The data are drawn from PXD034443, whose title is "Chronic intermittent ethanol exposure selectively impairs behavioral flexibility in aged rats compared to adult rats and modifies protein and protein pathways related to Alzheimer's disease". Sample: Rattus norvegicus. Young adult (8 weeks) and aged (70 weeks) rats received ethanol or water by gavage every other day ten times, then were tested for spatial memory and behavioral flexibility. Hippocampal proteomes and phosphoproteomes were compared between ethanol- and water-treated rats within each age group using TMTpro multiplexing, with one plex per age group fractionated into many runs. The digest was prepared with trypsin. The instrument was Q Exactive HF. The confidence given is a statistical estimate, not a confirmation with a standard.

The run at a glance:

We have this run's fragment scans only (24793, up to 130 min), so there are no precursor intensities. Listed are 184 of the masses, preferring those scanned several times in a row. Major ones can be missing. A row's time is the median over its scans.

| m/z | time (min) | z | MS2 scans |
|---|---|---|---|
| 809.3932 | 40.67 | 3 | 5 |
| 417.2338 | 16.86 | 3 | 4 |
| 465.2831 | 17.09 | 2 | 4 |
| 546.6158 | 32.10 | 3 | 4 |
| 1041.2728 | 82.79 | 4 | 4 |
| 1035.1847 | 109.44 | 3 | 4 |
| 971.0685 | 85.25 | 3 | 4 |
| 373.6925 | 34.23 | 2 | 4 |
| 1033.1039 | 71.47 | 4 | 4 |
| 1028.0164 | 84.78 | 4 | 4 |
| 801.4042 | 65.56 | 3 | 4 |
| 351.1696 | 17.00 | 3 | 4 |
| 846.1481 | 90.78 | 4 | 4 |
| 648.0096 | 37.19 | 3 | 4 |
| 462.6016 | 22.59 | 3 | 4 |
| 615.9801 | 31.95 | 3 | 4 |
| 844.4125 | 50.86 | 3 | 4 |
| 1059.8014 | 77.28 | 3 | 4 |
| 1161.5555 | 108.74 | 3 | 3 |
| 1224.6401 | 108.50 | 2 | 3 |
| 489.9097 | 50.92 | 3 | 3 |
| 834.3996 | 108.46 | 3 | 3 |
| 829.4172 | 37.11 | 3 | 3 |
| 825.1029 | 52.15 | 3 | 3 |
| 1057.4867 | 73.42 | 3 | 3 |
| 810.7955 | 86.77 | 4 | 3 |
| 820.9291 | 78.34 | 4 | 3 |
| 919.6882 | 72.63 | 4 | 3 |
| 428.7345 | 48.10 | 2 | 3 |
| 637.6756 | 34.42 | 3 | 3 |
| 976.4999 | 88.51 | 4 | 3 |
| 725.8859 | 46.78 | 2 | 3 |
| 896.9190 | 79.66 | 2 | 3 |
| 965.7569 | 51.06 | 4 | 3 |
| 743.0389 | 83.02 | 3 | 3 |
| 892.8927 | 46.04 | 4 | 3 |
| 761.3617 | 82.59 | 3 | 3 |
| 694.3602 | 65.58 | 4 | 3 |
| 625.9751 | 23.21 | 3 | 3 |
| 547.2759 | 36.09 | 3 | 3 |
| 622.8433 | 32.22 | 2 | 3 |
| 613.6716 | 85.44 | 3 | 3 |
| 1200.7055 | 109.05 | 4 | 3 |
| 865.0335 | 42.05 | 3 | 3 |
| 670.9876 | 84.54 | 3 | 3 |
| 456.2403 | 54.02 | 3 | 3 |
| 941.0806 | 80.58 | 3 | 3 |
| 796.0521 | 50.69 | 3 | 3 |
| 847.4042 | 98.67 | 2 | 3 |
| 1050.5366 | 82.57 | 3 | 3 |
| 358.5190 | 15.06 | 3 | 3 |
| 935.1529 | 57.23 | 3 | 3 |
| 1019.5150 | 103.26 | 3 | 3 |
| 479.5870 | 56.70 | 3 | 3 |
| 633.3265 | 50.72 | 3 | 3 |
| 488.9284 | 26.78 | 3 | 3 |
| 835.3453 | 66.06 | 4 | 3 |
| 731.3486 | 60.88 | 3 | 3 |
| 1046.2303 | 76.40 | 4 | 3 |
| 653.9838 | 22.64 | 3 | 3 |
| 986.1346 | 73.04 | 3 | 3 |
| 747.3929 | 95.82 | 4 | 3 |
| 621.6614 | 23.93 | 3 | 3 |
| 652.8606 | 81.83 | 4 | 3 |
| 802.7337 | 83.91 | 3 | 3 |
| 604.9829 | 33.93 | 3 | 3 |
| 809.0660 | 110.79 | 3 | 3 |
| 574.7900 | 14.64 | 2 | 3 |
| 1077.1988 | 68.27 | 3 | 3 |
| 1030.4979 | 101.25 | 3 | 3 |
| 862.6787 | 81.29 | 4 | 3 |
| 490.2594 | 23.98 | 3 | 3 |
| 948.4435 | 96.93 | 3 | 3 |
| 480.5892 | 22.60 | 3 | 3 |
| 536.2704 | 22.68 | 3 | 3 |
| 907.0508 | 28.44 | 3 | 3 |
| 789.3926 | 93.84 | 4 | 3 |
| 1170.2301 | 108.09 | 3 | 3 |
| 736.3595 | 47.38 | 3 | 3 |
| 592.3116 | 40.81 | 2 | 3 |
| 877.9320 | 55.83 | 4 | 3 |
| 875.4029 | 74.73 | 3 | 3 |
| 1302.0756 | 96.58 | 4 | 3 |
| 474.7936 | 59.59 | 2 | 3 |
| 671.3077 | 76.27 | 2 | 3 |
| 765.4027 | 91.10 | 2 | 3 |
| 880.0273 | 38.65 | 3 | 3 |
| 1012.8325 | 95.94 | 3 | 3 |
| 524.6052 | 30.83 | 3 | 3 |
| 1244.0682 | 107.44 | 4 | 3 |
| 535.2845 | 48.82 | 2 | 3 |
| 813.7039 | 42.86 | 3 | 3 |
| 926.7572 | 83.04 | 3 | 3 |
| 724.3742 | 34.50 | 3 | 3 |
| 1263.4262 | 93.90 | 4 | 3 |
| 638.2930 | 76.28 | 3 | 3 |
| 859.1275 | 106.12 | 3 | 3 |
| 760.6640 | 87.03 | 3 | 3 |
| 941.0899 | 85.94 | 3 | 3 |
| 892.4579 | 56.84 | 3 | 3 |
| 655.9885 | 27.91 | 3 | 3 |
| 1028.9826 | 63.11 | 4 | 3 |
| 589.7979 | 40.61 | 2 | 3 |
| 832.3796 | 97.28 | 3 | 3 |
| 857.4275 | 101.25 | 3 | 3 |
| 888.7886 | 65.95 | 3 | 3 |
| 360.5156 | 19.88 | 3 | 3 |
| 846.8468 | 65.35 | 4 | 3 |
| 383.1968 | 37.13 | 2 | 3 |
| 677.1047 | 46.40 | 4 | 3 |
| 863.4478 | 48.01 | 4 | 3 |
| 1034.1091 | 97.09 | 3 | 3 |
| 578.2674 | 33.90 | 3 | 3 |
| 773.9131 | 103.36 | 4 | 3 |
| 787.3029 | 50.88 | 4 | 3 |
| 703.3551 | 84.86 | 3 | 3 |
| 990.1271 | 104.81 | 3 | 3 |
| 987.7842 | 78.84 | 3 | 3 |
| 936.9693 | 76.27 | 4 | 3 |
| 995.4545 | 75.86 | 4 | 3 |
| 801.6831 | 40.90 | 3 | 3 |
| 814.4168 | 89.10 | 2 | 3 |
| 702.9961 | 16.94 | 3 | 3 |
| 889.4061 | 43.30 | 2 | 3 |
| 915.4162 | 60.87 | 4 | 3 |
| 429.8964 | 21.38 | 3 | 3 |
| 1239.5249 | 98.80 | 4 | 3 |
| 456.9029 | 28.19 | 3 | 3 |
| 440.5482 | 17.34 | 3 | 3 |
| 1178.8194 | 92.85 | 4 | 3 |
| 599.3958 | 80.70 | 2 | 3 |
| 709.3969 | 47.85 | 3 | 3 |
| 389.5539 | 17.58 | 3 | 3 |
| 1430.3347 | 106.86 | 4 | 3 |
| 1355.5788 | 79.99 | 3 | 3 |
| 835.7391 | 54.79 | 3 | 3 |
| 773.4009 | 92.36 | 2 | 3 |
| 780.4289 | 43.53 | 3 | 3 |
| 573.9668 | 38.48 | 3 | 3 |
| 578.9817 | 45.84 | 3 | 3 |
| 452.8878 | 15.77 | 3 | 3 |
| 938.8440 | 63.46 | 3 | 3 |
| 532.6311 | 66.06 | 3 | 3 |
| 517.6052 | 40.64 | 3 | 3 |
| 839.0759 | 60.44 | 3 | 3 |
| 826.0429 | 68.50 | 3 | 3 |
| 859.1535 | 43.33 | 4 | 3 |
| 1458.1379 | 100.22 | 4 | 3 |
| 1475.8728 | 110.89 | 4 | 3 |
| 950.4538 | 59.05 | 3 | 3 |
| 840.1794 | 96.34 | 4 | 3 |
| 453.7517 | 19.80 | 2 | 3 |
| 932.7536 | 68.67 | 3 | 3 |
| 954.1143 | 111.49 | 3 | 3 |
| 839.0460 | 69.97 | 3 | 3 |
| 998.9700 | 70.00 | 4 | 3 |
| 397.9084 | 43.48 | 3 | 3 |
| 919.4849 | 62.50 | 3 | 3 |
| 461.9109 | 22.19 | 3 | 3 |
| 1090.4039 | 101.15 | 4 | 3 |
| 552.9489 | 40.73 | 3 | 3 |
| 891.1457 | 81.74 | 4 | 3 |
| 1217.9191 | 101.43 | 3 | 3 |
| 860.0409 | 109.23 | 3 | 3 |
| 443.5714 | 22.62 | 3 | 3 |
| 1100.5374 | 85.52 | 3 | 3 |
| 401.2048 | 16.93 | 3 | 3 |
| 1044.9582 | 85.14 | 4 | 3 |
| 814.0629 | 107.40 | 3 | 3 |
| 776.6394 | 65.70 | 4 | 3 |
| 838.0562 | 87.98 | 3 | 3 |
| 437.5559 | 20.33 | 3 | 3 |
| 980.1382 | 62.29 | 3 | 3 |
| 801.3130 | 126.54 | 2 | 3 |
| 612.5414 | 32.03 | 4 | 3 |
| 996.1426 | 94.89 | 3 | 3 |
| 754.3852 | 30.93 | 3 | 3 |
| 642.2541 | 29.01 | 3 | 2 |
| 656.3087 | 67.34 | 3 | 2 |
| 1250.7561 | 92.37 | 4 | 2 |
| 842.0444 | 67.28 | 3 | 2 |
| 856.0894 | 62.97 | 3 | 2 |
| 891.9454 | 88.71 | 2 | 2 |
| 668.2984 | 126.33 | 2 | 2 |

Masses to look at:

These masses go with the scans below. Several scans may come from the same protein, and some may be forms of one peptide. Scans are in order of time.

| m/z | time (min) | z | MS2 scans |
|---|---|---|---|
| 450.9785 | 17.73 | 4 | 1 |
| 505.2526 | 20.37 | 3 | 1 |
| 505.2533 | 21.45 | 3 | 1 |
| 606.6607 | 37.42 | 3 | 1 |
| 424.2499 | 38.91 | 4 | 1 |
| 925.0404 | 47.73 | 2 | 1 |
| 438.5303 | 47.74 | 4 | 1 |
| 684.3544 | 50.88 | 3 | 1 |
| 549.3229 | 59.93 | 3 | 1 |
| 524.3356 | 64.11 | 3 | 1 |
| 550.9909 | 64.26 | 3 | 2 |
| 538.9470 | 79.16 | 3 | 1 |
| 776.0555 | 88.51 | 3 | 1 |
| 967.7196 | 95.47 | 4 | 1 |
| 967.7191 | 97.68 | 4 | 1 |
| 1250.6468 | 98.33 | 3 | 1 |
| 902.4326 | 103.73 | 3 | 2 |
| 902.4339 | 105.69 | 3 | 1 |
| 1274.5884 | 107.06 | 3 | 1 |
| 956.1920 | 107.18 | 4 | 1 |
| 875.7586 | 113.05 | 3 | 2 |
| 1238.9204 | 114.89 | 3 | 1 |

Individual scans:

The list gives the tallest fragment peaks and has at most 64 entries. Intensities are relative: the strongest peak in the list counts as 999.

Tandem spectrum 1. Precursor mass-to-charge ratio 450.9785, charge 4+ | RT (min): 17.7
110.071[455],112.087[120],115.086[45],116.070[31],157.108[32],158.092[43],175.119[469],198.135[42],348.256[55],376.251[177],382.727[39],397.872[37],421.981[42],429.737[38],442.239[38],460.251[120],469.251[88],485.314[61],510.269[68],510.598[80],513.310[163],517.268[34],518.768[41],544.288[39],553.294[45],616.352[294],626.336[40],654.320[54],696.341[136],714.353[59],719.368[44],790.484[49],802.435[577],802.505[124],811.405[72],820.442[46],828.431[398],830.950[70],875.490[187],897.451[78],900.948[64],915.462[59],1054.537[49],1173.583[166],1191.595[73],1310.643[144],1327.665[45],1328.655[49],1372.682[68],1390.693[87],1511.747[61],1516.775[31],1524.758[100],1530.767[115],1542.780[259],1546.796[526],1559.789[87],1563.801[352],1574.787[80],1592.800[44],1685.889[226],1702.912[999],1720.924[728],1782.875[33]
Peak identities:
175.12	y1
110.07	Imm-H
828.43	y7
616.35	y5
875.49	b5-H3PO4
376.25	b1
513.31	b2
460.25	y4
112.09	Imm-R-NH3
897.45	y8-H3PO4
811.41	y7-NH3
900.95	parent^2
485.31	a2
1511.75	b10
714.35	y6-NH3
348.26	a1
654.32	PDRGLD internal
1327.67	y11-H3PO4
158.09	y1-NH3
544.29	b7-H3PO4^2
442.24	y4-H2O
157.11	y1-H2O
Potential peptides:
1. (tmtpro)-AHHRS(ph)PDRGLDR | 0.99

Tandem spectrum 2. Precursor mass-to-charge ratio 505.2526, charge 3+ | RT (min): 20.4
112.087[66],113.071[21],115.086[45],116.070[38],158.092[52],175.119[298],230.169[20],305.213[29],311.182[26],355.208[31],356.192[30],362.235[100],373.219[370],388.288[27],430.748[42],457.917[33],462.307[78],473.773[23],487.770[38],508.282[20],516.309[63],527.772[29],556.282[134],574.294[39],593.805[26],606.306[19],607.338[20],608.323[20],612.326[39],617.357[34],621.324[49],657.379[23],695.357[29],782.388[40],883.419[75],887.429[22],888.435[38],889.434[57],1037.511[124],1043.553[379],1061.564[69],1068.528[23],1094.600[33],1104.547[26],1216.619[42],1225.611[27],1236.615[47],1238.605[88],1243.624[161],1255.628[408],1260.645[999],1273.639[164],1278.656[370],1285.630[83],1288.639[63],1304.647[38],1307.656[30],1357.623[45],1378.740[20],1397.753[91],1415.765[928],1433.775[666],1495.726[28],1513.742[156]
Peak identities:
1043.55	b9-H3PO4
373.22	y3
175.12	y1
1513.74	parent
556.28	y6-H3PO4
362.24	b1
112.09	Imm-R-NH3
516.31	b3
158.09	y1-NH3
621.32	b11-H3PO4^2
430.75	b6^2
487.77	b8^2
617.36	b4
355.21	y3-H2O
356.19	y3-NH3
305.21	intact tag
527.77	y11-H3PO4^2
Potential peptides:
1. (tmtpro)-GPGTSRGGS(ph)PTR | 0.99

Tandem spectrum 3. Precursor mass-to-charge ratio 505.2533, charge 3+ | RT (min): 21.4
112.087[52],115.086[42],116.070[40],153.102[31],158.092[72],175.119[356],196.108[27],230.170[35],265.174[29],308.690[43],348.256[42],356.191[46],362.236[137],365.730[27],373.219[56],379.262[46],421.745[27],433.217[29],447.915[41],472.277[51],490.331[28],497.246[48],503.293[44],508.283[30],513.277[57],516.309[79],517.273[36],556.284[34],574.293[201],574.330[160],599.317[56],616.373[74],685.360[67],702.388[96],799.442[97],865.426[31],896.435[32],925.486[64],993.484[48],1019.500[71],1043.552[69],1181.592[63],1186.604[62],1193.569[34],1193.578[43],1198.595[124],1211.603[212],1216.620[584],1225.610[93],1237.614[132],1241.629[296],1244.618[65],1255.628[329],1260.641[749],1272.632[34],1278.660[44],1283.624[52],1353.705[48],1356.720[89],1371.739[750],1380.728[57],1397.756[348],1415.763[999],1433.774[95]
Same precursor as scan 2. A modification may sit on another residue here, which would move the fragments between the two sites. The peaks in common include scan 2's b1, b3, y1 and y3.
Peak identities:
175.12	y1
574.29	y6
362.24	b1
516.31	b3
158.09	y1-NH3
1043.55	b9-H3PO4
373.22	y3
112.09	Imm-R-NH3
356.19	y3-NH3
517.27	y5
556.28	y6-H2O
421.75	b6-H3PO4^2
Potential peptides:
1. (tmtpro)-GPGTS(ph)RGGSPTR | 0.60
2. (tmtpro)-GPGT(ph)SRGGSPTR | 0.30

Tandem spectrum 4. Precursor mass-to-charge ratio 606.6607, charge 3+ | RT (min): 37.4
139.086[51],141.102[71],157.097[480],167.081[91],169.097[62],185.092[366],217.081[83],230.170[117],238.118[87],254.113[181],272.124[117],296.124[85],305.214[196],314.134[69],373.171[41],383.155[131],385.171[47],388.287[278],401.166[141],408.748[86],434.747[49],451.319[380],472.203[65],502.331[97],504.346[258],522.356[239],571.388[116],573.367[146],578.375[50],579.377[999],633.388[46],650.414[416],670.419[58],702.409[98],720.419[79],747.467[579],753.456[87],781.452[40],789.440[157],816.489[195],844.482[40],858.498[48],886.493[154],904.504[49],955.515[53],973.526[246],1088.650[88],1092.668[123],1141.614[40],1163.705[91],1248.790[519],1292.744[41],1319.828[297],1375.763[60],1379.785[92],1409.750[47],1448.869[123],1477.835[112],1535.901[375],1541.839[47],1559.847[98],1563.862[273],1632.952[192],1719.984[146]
Peak identities: none made
Potential peptides: unknown

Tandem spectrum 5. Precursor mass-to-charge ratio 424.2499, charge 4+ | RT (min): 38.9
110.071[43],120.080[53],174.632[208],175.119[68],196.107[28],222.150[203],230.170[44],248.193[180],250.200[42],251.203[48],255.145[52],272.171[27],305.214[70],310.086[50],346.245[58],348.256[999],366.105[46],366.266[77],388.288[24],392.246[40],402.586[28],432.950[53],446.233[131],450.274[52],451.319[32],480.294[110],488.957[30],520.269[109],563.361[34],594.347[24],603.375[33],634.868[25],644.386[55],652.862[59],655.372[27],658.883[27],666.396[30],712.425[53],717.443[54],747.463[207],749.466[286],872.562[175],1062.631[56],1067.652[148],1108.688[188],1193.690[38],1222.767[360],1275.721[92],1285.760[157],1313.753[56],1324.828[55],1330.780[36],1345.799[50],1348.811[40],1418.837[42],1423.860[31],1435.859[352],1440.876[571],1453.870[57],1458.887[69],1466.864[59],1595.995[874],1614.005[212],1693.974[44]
Peak identities:
1222.77	y8
1108.69	y7-NH3
872.56	y5
305.21	intact tag
175.12	y1
1324.83	b7-H3PO4
255.15	y2-NH3
1693.97	parent
563.36	y7^2
603.38	y8-NH3^2
272.17	y2
Potential peptides:
1. (tmtpro)-S(ph)PPRPAK(tmtpro)PR | 0.90

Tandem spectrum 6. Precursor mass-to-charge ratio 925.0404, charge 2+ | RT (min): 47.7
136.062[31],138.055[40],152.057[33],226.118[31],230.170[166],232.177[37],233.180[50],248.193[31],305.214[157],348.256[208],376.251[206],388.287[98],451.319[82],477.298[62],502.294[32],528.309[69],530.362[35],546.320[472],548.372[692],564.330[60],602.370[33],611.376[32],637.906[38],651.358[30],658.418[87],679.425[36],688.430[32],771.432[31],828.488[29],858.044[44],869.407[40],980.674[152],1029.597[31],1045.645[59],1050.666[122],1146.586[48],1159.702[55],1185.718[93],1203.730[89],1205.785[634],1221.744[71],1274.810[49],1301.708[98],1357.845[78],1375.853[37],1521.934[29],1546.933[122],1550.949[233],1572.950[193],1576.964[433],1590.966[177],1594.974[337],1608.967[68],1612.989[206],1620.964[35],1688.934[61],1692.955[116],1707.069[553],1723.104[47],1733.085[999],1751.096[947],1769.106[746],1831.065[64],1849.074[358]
Peak identities:
548.37	y2
1205.79	y5
546.32	b3-H3PO4
1849.07	parent
348.26	a1
376.25	b1
305.21	intact tag
980.67	y3
1301.71	b6
1203.73	b6-H3PO4
658.42	PQK(tmtpro) internal
451.32	y1
477.30	b2
1274.81	y6-H3PO4
869.41	b5
637.91	y6-H3PO4^2
1375.85	y7-H3PO4
530.36	y2-H2O
602.37	b6-H3PO4^2
688.43	y7-H3PO4^2
771.43	b5-H3PO4
651.36	b6^2
Potential peptides:
1. (tmtpro)-ATS(ph)PQK(tmtpro)PK(tmtpro) | 0.99

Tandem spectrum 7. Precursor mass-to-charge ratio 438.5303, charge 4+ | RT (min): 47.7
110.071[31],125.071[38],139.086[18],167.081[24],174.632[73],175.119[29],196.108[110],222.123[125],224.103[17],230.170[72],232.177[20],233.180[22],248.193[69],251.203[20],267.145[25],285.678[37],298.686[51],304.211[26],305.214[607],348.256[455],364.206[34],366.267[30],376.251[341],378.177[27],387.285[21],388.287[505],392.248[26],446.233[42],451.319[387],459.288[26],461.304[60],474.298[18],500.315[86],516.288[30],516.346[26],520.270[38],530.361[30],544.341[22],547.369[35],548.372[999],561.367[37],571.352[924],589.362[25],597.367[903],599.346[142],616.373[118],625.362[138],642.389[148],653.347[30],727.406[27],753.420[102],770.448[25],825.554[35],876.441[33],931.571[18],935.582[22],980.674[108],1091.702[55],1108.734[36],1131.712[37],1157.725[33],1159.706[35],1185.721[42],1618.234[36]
Compared with scan 6, this peptide measures about 97.97 Da lighter. Shared peaks include scan 6's b1, y1, y2 and y3.
Peak identities:
548.37	y2
305.21	intact tag
348.26	a1
451.32	y1
376.25	b1
642.39	b7-NH3^2
625.36	b4-H2O
980.67	y3
753.42	b5-H2O
1091.70	y4-NH3
1185.72	b6-H2O
1108.73	y4
530.36	y2-H2O
459.29	b2
Potential peptides:
1. (tmtpro)-AT(-h2o)SPQK(tmtpro)PK(tmtpro) | 0.50
2. (tmtpro)-ATS(-h2o)PQK(tmtpro)PK(tmtpro) | 0.35

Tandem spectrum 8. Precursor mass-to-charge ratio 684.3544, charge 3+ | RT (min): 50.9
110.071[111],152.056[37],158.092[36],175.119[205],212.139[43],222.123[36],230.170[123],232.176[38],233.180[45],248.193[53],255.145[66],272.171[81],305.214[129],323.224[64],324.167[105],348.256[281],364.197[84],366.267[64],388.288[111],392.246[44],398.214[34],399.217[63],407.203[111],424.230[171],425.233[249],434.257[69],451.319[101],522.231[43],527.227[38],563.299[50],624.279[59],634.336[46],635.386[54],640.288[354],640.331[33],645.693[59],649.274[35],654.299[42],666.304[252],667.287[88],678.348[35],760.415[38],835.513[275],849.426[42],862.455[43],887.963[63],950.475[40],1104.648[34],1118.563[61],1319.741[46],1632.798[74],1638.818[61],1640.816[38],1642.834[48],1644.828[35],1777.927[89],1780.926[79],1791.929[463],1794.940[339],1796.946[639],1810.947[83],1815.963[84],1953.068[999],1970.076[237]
Peak identities:
835.51	y4
175.12	y1
305.21	intact tag
434.26	b1
1118.56	b8-H3PO4
563.30	b2
1319.74	y9-H3PO4
634.34	b3
849.43	b5
950.48	b6
760.42	y11-H3PO4^2
158.09	y1-NH3
678.35	parent-H2O^3
1104.65	y7-H3PO4
Potential peptides:
1. (tmtpro)-EEASQTVS(ph)PMK(tmtpro)R | 0.90

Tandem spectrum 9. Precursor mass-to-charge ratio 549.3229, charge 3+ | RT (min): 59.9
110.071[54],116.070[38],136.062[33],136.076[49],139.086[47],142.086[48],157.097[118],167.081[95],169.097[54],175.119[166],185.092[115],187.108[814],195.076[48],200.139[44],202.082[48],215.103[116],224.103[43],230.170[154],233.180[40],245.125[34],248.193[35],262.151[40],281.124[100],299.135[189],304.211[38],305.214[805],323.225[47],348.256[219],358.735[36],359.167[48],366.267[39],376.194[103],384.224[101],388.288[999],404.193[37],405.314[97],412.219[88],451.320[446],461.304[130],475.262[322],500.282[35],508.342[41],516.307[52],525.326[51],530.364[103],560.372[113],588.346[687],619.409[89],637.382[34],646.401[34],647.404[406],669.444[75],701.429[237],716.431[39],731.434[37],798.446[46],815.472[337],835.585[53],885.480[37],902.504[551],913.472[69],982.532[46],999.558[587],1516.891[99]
Peak identities:
187.11	a2
305.21	intact tag
588.35	y5
999.56	y9
902.50	y8
647.40	b3
815.47	y7
475.26	y4
701.43	y6
299.14	PSN internal
175.12	y1
157.10	PS-CO internal
215.10	b2
185.09	PS internal
530.36	K(tmtpro)P internal
376.19	y3
281.12	PSN-H2O internal
167.08	PS-H2O internal
619.41	a3
412.22	PSNI internal
202.08	SN internal
359.17	y3-NH3
798.45	y7-NH3
982.53	y9-NH3
262.15	y2
716.43	y10^2
885.48	y8-NH3
731.43	K(tmtpro)PSN internal
500.28	y9^2
245.13	y2-NH3
Potential peptides:
1. DVK(tmtpro)PSNILVNSR | 0.99

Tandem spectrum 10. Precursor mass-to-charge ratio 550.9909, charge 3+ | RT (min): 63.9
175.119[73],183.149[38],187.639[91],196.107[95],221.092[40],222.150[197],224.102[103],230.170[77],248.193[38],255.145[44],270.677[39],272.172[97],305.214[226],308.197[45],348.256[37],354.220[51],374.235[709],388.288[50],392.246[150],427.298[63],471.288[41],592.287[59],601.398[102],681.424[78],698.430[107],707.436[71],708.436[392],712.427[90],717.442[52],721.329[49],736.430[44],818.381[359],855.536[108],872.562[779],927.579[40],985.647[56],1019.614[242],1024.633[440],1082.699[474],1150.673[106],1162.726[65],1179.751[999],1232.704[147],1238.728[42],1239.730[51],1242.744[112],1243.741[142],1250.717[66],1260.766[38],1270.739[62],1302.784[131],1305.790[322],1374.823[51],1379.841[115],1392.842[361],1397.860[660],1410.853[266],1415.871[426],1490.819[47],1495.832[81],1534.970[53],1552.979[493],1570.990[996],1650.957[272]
Peak identities:
1179.75	y8
872.56	y5
1082.70	y7
1650.96	parent
305.21	intact tag
855.54	y5-NH3
601.40	PAK(tmtpro) internal
272.17	y2
681.42	b4-H3PO4
175.12	y1
1162.73	y8-NH3
985.65	y6
308.20	PPI internal
255.15	y2-NH3
471.29	b2-H3PO4
Potential peptides:
1. (tmtpro)-S(ph)PPIPAK(tmtpro)PR | 0.99

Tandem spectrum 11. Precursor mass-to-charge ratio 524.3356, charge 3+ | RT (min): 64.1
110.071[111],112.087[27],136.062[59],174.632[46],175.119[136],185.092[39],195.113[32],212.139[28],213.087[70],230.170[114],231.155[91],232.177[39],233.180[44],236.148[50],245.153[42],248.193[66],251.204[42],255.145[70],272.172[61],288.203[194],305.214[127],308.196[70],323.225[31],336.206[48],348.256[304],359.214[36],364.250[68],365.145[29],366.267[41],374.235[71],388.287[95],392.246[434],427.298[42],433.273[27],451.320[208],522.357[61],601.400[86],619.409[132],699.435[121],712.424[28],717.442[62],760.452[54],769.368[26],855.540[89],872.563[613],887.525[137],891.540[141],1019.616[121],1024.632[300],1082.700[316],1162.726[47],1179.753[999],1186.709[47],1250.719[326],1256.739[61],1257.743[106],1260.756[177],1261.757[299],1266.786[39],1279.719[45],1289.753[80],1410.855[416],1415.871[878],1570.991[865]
Compared with scan 10, the neutral mass is about 79.97 Da lighter. Recurring here: scan 10's y1, y2, y5, y7 and y8.
Peak identities:
1179.75	y8
1570.99	parent
872.56	y5
392.25	b1
1082.70	y7
175.12	y1
305.21	intact tag
699.44	b4
855.54	y5-NH3
601.40	PAK(tmtpro) internal
255.15	y2-NH3
308.20	PPI internal
364.25	a1
272.17	y2
1162.73	y8-NH3
112.09	Imm-R-NH3
Potential peptides:
1. (tmtpro)-SPPIPAK(tmtpro)PR | 0.98

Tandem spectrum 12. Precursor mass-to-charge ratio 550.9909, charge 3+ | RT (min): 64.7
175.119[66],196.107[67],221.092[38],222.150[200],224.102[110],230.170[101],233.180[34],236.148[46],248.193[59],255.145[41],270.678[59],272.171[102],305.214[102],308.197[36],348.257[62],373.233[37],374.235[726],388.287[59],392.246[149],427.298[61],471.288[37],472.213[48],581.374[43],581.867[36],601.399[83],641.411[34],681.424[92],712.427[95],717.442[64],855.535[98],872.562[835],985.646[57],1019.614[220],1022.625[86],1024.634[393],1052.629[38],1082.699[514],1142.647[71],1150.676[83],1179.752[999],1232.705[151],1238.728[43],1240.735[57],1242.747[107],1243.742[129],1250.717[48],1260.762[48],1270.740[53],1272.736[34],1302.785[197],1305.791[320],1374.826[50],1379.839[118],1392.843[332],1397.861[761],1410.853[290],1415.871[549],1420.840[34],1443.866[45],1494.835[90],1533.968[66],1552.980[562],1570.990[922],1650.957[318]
Same precursor as scan 10. Recurring here: that scan's y1, y2, y5, y6, y7 and y8.
Peak identities:
1179.75	y8
872.56	y5
1082.70	y7
1650.96	parent
272.17	y2
305.21	intact tag
855.54	y5-NH3
681.42	b4-H3PO4
601.40	PAK(tmtpro) internal
175.12	y1
985.65	y6
472.21	b1
255.15	y2-NH3
471.29	b2-H3PO4
581.87	y8-NH3^2
308.20	PPI internal
641.41	b7-H3PO4^2
Potential peptides:
1. (tmtpro)-S(ph)PPIPAK(tmtpro)PR | 0.99

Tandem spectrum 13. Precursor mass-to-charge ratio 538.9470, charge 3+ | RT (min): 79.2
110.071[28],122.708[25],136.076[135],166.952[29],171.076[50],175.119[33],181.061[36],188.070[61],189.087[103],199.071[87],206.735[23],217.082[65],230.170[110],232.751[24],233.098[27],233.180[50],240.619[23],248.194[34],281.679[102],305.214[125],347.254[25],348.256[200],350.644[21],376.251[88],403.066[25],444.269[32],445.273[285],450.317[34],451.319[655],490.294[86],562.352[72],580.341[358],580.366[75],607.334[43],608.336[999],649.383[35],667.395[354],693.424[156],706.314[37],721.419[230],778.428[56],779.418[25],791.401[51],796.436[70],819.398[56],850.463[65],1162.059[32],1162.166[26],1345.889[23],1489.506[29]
Peak identities:
608.34	b3-H3PO4
451.32	y1
667.40	y3
445.27	b2-H3PO4
721.42	b4-H3PO4
348.26	a1
136.08	Imm-Y
305.21	intact tag
189.09	ES-CO internal
281.68	y2-H2O^2
376.25	b1
199.07	ES-H2O internal
580.37	y2
562.35	y2-H2O
796.44	y4
850.46	b5-H3PO4
217.08	ES internal
778.43	y4-H2O
819.40	b4
791.40	a4
706.31	b3
649.38	y3-H2O
779.42	y4-NH3
Potential peptides:
1. (tmtpro)-AS(ph)YLESEK(tmtpro) | 0.99

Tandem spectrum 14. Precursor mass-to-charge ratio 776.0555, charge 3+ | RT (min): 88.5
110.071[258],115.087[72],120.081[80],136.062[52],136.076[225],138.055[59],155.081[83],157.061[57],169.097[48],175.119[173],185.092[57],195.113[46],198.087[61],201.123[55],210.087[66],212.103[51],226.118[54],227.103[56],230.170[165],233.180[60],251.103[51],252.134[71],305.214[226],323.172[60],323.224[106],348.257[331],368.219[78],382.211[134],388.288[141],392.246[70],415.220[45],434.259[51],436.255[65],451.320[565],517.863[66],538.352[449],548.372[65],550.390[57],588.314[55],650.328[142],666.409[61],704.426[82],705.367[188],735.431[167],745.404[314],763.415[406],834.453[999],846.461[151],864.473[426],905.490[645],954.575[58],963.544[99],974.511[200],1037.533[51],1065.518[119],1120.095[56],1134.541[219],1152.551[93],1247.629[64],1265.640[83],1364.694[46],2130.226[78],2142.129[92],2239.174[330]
Peak identities:
834.45	b5
905.49	b6
451.32	y1
538.35	y2
864.47	y5-H3PO4
763.42	b4
745.40	b4-H2O
305.21	intact tag
1134.54	b8-H2O
735.43	y4-H3PO4
650.33	b3
1065.52	b7
963.54	y6-H3PO4
1152.55	b8
1265.64	b9
368.22	y4-H3PO4^2
1247.63	b9-H2O
666.41	y3
201.12	SL internal
434.26	b1
1364.69	b10
Potential peptides:
1. (tmtpro)-EESLAAC(cam)SLVES(ph)QSK(tmtpro) | 0.99

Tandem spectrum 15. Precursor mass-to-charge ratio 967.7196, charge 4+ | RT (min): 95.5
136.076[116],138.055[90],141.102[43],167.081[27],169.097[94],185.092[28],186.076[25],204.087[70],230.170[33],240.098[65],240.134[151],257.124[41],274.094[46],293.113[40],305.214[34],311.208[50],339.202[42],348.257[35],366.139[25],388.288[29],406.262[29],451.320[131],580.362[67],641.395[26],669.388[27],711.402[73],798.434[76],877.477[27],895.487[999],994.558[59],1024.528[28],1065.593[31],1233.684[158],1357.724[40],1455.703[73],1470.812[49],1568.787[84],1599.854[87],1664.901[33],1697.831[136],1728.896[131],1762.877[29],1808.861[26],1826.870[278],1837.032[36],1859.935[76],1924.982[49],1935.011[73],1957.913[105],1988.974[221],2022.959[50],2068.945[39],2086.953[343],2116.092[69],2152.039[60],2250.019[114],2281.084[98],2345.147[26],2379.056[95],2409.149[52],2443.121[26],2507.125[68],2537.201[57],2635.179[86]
Peak identities:
895.49	y5
2086.95	b12
1826.87	b10
1988.97	b12-H3PO4
1233.68	y9
240.13	PAA internal
1697.83	b9
451.32	y1
1728.90	b10-H3PO4
136.08	Imm-Y
2250.02	b13
1957.91	b11
2281.08	b14-H3PO4
2379.06	b14
169.10	PA internal
1599.85	b9-H3PO4
2635.18	b16
1568.79	b8
798.43	y4
1859.94	b11-H3PO4
711.40	y3
1455.70	b7
2507.13	b15
580.36	y2
2152.04	b13-H3PO4
994.56	y6
2537.20	b16-H3PO4
2409.15	b15-H3PO4
2022.96	b12-CH4SO
1470.81	b8-H3PO4
141.10	PA-CO internal
339.20	PAAV internal
257.12	QQ internal
1357.72	b7-H3PO4
293.11	EY internal
2068.95	b12-H2O
305.21	intact tag
1065.59	y7
1762.88	b10-CH4SO
185.09	PS internal
877.48	y5-H2O
167.08	PS-H2O internal
2443.12	b15-CH4SO
1808.86	b10-H2O
Potential peptides:
1. (tmtpro)-SK(tmtpro)SM(ox)TS(ph)ELEEMEYEQQPAAVPSMEK(tmtpro) | 0.35
2. (tmtpro)-SK(tmtpro)S(ph)M(ox)TSELEEMEYEQQPAAVPSMEK(tmtpro) | 0.25
3. (tmtpro)-SK(tmtpro)SM(ox)T(ph)SELEEMEYEQQPAAVPSMEK(tmtpro) | 0.25
4. (tmtpro)-S(ph)K(tmtpro)SM(ox)TSELEEMEYEQQPAAVPSMEK(tmtpro) | 0.10

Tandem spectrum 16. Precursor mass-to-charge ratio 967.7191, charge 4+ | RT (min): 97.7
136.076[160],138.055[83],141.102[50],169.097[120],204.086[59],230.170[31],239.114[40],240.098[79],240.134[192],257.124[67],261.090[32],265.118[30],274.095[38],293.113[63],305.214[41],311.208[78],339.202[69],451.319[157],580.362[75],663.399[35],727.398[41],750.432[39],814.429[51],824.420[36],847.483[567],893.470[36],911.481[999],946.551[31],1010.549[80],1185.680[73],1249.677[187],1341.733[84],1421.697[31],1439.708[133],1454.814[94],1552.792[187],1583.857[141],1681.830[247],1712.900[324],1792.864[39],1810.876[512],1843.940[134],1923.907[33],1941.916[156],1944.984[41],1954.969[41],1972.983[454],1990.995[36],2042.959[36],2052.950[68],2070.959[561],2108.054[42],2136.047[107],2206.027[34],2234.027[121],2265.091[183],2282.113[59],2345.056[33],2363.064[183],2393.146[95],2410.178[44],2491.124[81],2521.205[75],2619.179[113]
Peak identities:
911.48	y5
847.48	y5-CH4SO
2070.96	b12
1810.88	b10
1972.98	b12-H3PO4
1712.90	b10-H3PO4
1681.83	b9
240.13	PAA internal
1552.79	b8
1249.68	y9
2265.09	b14-H3PO4
2363.06	b14
136.08	Imm-Y
451.32	y1
1941.92	b11
1583.86	b9-H3PO4
1843.94	b11-H3PO4
1439.71	b7
2234.03	b13
169.10	PA internal
2619.18	b16
2136.05	b13-H3PO4
2393.15	b15-H3PO4
1454.81	b8-H3PO4
1341.73	b7-H3PO4
2491.12	b15
1010.55	y6
2521.21	b16-H3PO4
580.36	y2
1185.68	y9-CH4SO
339.20	PAAV internal
2052.95	b12-H2O
257.12	QQ internal
293.11	EY internal
814.43	y4
141.10	PA-CO internal
727.40	y3
305.21	intact tag
1792.86	b10-H2O
750.43	y4-CH4SO
2042.96	a12
893.47	y5-H2O
663.40	y3-CH4SO
2206.03	a13
1923.91	b11-H2O
2345.06	b14-H2O
261.09	EM internal
946.55	y6-CH4SO
1421.70	b7-H2O
265.12	EY-CO internal
Potential peptides:
1. (tmtpro)-SK(tmtpro)SMT(ph)SELEEMEYEQQPAAVPSM(ox)EK(tmtpro) | 0.40
2. (tmtpro)-SK(tmtpro)S(ph)MTSELEEMEYEQQPAAVPSM(ox)EK(tmtpro) | 0.35
3. (tmtpro)-SK(tmtpro)SMTS(ph)ELEEMEYEQQPAAVPSM(ox)EK(tmtpro) | 0.20

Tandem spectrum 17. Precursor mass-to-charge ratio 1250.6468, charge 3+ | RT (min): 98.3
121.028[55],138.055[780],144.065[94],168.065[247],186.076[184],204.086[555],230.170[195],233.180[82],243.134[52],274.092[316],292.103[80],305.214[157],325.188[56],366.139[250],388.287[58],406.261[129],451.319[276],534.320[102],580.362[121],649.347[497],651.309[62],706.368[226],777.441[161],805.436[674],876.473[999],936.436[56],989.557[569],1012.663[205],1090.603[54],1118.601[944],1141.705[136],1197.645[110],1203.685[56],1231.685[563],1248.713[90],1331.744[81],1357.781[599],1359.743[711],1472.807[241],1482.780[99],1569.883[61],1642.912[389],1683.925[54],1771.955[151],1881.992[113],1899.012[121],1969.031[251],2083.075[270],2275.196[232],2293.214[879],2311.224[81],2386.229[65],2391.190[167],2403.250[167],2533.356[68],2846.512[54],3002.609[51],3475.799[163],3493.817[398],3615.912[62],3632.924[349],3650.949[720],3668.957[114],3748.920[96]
Peak identities:
876.47	b6
1118.60	b8
2293.21	y15-H3PO4
1359.74	b10
805.44	b5
1357.78	y6
989.56	b7
1231.69	b9
649.35	b3
1642.91	y9
451.32	y1
2083.08	y13-H3PO4
1969.03	y12-H3PO4
1472.81	y7
706.37	b4
1012.66	y3
2391.19	y15
777.44	a5
305.21	intact tag
1771.96	y10
1141.71	y4
406.26	b1
580.36	y2
1881.99	y11-H2O
534.32	b2
1331.74	a10
1569.88	b12
325.19	PLN internal
1203.69	a9
1090.60	a8
1683.93	b13
243.13	LE internal
Potential peptides:
1. (tmtpro)-TQDGVALEIQPLNS(ph)QEGLDSEEK(tmtpro)EK(tmtpro) | 0.99

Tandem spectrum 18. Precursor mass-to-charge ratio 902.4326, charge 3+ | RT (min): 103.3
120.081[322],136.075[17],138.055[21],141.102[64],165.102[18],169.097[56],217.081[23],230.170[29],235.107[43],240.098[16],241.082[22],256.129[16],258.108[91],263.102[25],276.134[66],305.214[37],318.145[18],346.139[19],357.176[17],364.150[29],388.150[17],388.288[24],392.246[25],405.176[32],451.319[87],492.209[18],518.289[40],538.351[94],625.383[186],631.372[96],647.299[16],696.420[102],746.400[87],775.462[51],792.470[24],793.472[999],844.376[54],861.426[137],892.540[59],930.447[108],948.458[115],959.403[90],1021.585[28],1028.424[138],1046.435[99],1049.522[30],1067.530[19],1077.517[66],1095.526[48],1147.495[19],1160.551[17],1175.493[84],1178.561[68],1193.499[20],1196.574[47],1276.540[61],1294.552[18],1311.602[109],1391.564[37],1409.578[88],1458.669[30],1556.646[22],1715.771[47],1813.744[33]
Peak identities:
793.47	y5
120.08	Imm-F
625.38	y3
1028.42	b7-H2O
861.43	b6-H3PO4
948.46	b7-H3PO4
1311.60	b10-H3PO4
696.42	y4
1046.44	b7
631.37	b4-H3PO4
538.35	y2
258.11	QE internal
959.40	b6
1409.58	b10
451.32	y1
746.40	b5-H3PO4
1175.49	b8-H2O
276.13	FQ internal
141.10	PA-CO internal
1276.54	b9-H2O
892.54	y6
169.10	PA internal
844.38	b5
775.46	y5-H2O
1095.53	b8-H3PO4
1715.77	b13-H3PO4
1196.57	b9-H3PO4
235.11	SF internal
518.29	b3-H3PO4
305.21	intact tag
1391.56	b10-H2O
1813.74	b13
405.18	FQE internal
1458.67	b11-H3PO4
364.15	FTD internal
1021.59	y7
263.10	DF internal
392.25	b1
217.08	TD internal
1556.65	b11
1193.50	b8
346.14	FTD-H2O internal
492.21	TDFQ internal
1294.55	b9
357.18	QEV internal
240.10	QE-H2O internal
256.13	PAS internal
Potential peptides:
1. (tmtpro)-SGS(ph)IDDSFTDFQEVPASSK(tmtpro) | 0.95

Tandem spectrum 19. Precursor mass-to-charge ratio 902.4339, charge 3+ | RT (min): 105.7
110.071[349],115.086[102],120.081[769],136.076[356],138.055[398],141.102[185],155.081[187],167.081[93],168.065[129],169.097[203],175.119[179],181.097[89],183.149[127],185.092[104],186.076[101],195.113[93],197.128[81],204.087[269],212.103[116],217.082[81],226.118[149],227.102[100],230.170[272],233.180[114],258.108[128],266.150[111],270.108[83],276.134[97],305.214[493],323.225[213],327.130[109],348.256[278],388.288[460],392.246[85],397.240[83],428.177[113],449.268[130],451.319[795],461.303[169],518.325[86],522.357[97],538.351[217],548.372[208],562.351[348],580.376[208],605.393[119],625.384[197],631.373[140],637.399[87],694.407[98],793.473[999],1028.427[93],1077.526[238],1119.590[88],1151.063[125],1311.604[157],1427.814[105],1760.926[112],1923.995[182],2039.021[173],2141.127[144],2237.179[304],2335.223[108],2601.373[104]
The same precursor as scan 18, but 2 min later. Shared peaks include scan 18's b1, y1, y2, y3 and y5.
Peak identities:
793.47	y5
451.32	y1
120.08	Imm-F
305.21	intact tag
538.35	y2
625.38	y3
1311.60	b10-H3PO4
631.37	b4-H3PO4
449.27	b2
1028.43	b7-H2O
392.25	b1
397.24	y5^2
Potential peptides:
1. (tmtpro)-SGS(ph)IDDSFTDFQEVPASSK(tmtpro) | 0.75
2. (tmtpro)-SGSIDDS(ph)FTDFQEVPASSK(tmtpro) | 0.05

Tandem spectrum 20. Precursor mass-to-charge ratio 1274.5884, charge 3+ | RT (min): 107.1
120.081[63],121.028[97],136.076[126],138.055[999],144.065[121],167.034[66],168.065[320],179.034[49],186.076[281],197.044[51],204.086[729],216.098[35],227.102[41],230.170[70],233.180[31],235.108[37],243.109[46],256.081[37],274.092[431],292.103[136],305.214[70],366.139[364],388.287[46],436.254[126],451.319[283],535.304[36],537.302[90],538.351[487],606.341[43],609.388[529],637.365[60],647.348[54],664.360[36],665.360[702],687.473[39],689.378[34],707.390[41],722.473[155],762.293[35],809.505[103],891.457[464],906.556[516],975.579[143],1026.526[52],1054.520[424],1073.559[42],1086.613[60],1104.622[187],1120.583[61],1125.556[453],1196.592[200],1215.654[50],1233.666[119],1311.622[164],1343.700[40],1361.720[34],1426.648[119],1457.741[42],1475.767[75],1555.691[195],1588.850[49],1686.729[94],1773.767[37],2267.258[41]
Peak identities:
665.36	b3
609.39	y3
906.56	y6
538.35	y2
891.46	b5
1125.56	b7
1054.52	b6
451.32	y1
1196.59	b8
1555.69	b11
1104.62	y8-H3PO4
1311.62	b9
722.47	y4
975.58	y7-H3PO4
436.25	b1
136.08	Imm-Y
1233.67	y9-H3PO4
1426.65	b10
809.51	y5
1686.73	b12
537.30	b2
1475.77	y11-H3PO4
305.21	intact tag
120.08	Imm-F
637.37	a3
647.35	b3-H2O
1026.53	a6
1588.85	y12-H3PO4
243.11	NQ internal
1073.56	y7
227.10	PE internal
235.11	YA internal
1773.77	b13
216.10	SQ internal
1361.72	y10-H3PO4
Potential peptides:
1. (tmtpro)-MTQPEYAADDEMSQSFLNQEES(ph)PSLASK(tmtpro) | 0.99

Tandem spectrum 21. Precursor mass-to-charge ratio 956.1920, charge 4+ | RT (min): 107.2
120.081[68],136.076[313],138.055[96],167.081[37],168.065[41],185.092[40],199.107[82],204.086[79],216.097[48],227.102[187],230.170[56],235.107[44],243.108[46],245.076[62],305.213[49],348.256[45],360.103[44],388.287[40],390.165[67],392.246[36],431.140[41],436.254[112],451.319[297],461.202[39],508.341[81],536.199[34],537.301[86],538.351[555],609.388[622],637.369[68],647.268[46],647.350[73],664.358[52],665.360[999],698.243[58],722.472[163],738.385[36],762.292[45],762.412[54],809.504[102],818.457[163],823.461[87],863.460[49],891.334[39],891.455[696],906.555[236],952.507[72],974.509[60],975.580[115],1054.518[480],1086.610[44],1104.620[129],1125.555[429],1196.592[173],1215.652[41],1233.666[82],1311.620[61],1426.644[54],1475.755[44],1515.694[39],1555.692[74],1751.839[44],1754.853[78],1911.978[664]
Same neutral mass as scan 20, in a different charge state and at about the same time. The peaks in common include scan 20's b10, b11, y1, y2, y3, y4, y5 and y6.
Peak identities:
665.36	b3
891.46	b5
609.39	y3
538.35	y2
1054.52	b6
1125.56	b7
136.08	Imm-Y
451.32	y1
906.56	y6
227.10	PE internal
1196.59	b8
722.47	y4
1104.62	y8-H3PO4
975.58	y7-H3PO4
436.25	b1
809.50	y5
537.30	b2
1233.67	y9-H3PO4
199.11	PE-CO internal
1555.69	b11
647.35	b3-H2O
637.37	a3
120.08	Imm-F
390.17	PEY internal
245.08	DE internal
1311.62	b9
762.41	b4
1426.64	b10
305.21	intact tag
863.46	a5
216.10	SQ internal
647.27	PEYAAD internal
243.11	NQ internal
360.10	DDE internal
235.11	YA internal
1475.76	y11-H3PO4
431.14	ADDE internal
185.09	PS internal
461.20	PEYA internal
167.08	PS-H2O internal
738.39	y11-H3PO4^2
Potential peptides:
1. (tmtpro)-MTQPEYAADDEMSQSFLNQEES(ph)PSLASK(tmtpro) | 0.99

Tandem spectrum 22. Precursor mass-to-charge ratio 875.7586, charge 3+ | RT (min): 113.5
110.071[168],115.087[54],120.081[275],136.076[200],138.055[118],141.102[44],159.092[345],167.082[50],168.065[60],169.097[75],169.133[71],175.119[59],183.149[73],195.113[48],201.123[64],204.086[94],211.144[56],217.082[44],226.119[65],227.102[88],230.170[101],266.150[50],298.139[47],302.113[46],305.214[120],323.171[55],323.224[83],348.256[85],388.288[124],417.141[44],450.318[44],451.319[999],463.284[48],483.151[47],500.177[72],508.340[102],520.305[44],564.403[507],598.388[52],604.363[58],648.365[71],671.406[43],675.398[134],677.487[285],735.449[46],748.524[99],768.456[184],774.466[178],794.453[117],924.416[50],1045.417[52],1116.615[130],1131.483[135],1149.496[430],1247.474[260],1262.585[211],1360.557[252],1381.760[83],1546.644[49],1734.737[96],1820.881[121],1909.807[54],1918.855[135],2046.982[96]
Peak identities:
451.32	y1
564.40	y2
1149.50	b9-H3PO4
159.09	Imm-W
677.49	y3
1247.47	b9
1360.56	b10
1262.59	b10-H3PO4
305.21	intact tag
748.52	y4
648.37	b4
1045.42	b7
1546.64	b11
463.28	b2
302.11	WD internal
217.08	DT internal
520.31	b3
417.14	WDD internal
Potential peptides:
1. (tmtpro)-GTGQS(ph)DDSDIWDDTALIK(tmtpro) | 0.98

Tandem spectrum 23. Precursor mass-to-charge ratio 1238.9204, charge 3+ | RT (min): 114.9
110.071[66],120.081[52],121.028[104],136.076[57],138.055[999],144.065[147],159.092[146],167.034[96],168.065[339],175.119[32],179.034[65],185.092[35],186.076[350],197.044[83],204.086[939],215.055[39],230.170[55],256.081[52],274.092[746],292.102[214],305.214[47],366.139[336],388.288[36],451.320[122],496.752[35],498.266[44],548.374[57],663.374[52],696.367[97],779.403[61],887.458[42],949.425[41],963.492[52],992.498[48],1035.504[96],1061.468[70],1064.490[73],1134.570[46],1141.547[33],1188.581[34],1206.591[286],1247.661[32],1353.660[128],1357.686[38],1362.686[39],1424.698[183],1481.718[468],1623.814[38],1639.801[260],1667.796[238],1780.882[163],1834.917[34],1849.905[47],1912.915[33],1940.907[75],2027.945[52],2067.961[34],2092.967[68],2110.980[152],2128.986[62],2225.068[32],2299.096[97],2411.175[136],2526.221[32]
Peak identities:
1481.72	b11
1206.59	b8
1639.80	a12
1667.80	b12
1424.70	b10
1780.88	b13
2110.98	b16-H2O
159.09	Imm-W
2411.18	y23-H3PO4
1353.66	b9
2299.10	b18
696.37	y7
1940.91	b14
1061.47	y10
110.07	Imm-H
2128.99	b16
779.40	y8-H3PO4
2027.95	b15
963.49	y10-H3PO4
120.08	Imm-F
663.37	b3
992.50	b6
305.21	intact tag
498.27	y5
496.75	b6^2
1188.58	b8-H2O
1141.55	b18-NH3^2
1912.92	a14
2526.22	b20
Potential peptides:
1. (tmtpro)-RSDAEEVDFAGWLC(cam)STIGLNQPST(ph)PTHAASI | 0.85
2. (tmtpro)-RSDAEEVDFAGWLC(cam)STIGLNQPS(ph)TPTHAASI | 0.10

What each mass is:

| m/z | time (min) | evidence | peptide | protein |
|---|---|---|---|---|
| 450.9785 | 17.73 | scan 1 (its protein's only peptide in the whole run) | (tmtpro)-AHHRS(ph)PDRGLDR | Tsga10 (rests on one peptide) |
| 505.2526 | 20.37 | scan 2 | (tmtpro)-GPGTSRGGS(ph)PTR | Mobp |
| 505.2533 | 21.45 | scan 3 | (tmtpro)-GPGTS(ph)RGGSPTR (site uncertain) | Mobp |
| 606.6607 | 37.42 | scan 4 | unknown | - |
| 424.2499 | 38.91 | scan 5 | (tmtpro)-S(ph)PPRPAK(tmtpro)PR | Mobp |
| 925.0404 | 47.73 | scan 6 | (tmtpro)-ATS(ph)PQK(tmtpro)PK(tmtpro) | Mobp |
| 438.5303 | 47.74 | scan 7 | (tmtpro)-AT(-h2o)SPQK(tmtpro)PK(tmtpro) (site uncertain) | Mobp |
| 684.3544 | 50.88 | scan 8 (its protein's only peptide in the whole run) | (tmtpro)-EEASQTVS(ph)PMK(tmtpro)R | Pml (rests on one peptide) |
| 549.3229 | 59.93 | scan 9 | DVK(tmtpro)PSNILVNSR | Map2k1 (or a close relative) |
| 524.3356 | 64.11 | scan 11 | (tmtpro)-SPPIPAK(tmtpro)PR | Mobp |
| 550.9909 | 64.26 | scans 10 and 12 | (tmtpro)-S(ph)PPIPAK(tmtpro)PR | Mobp |
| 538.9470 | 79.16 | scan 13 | (tmtpro)-AS(ph)YLESEK(tmtpro) | Islr2 |
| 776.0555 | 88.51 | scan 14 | (tmtpro)-EESLAAC(cam)SLVES(ph)QSK(tmtpro) | Islr2 |
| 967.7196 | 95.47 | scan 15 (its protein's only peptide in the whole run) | (tmtpro)-SK(tmtpro)SM(ox)TS(ph)ELEEMEYEQQPAAVPSMEK(tmtpro) (site uncertain) | Shank1 (or a close relative) (rests on one peptide) |
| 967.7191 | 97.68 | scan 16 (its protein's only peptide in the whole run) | (tmtpro)-SK(tmtpro)SMT(ph)SELEEMEYEQQPAAVPSM(ox)EK(tmtpro) (site uncertain) | Shank1 (or a close relative) (rests on one peptide) |
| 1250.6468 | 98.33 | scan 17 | (tmtpro)-TQDGVALEIQPLNS(ph)QEGLDSEEK(tmtpro)EK(tmtpro) | Atp2b4 |
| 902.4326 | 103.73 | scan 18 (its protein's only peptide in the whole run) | (tmtpro)-SGS(ph)IDDSFTDFQEVPASSK(tmtpro) | Synrg (rests on one peptide) |
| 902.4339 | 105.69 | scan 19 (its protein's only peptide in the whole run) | (tmtpro)-SGS(ph)IDDSFTDFQEVPASSK(tmtpro) (site uncertain) | Synrg (rests on one peptide) |
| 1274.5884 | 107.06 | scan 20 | (tmtpro)-MTQPEYAADDEMSQSFLNQEES(ph)PSLASK(tmtpro) | Atp2b4 |
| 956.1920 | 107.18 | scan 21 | (tmtpro)-MTQPEYAADDEMSQSFLNQEES(ph)PSLASK(tmtpro) | Atp2b4 |
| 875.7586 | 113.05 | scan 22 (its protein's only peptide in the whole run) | (tmtpro)-GTGQS(ph)DDSDIWDDTALIK(tmtpro) | Smn1 (rests on one peptide) |
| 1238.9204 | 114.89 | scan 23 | (tmtpro)-RSDAEEVDFAGWLC(cam)STIGLNQPST(ph)PTHAASI (site uncertain) | Map2k1 |

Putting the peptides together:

- Scans 2, 3, 5, 6, 7, 10, 11 and 12: 4 peptides of Myelin-associated oligodendrocyte basic protein (Mobp, Q63327). These scans cover residues 72-79, 98-115 and 154-165 of its 170 residues.
- Scans 9 and 23: 2 peptides of Dual specificity mitogen-activated protein kinase kinase 1 (Map2k1, Q01986). These scans cover residues 190-201 and 363-393 of its 393 residues. 1 of the peptides could also come from a close relative.
- Scans 13 and 14: 2 peptides of Immunoglobulin superfamily containing leucine-rich repeat protein 2 (Islr2, M0R4G0). These scans cover residues 650-657 and 694-708 of its 746 residues.
- Scans 17, 20 and 21: 2 peptides of Plasma membrane calcium-transporting ATPase 4 (Atp2b4, Q64542). These scans cover residues 315-339 and 1130-1157 of its 1203 residues.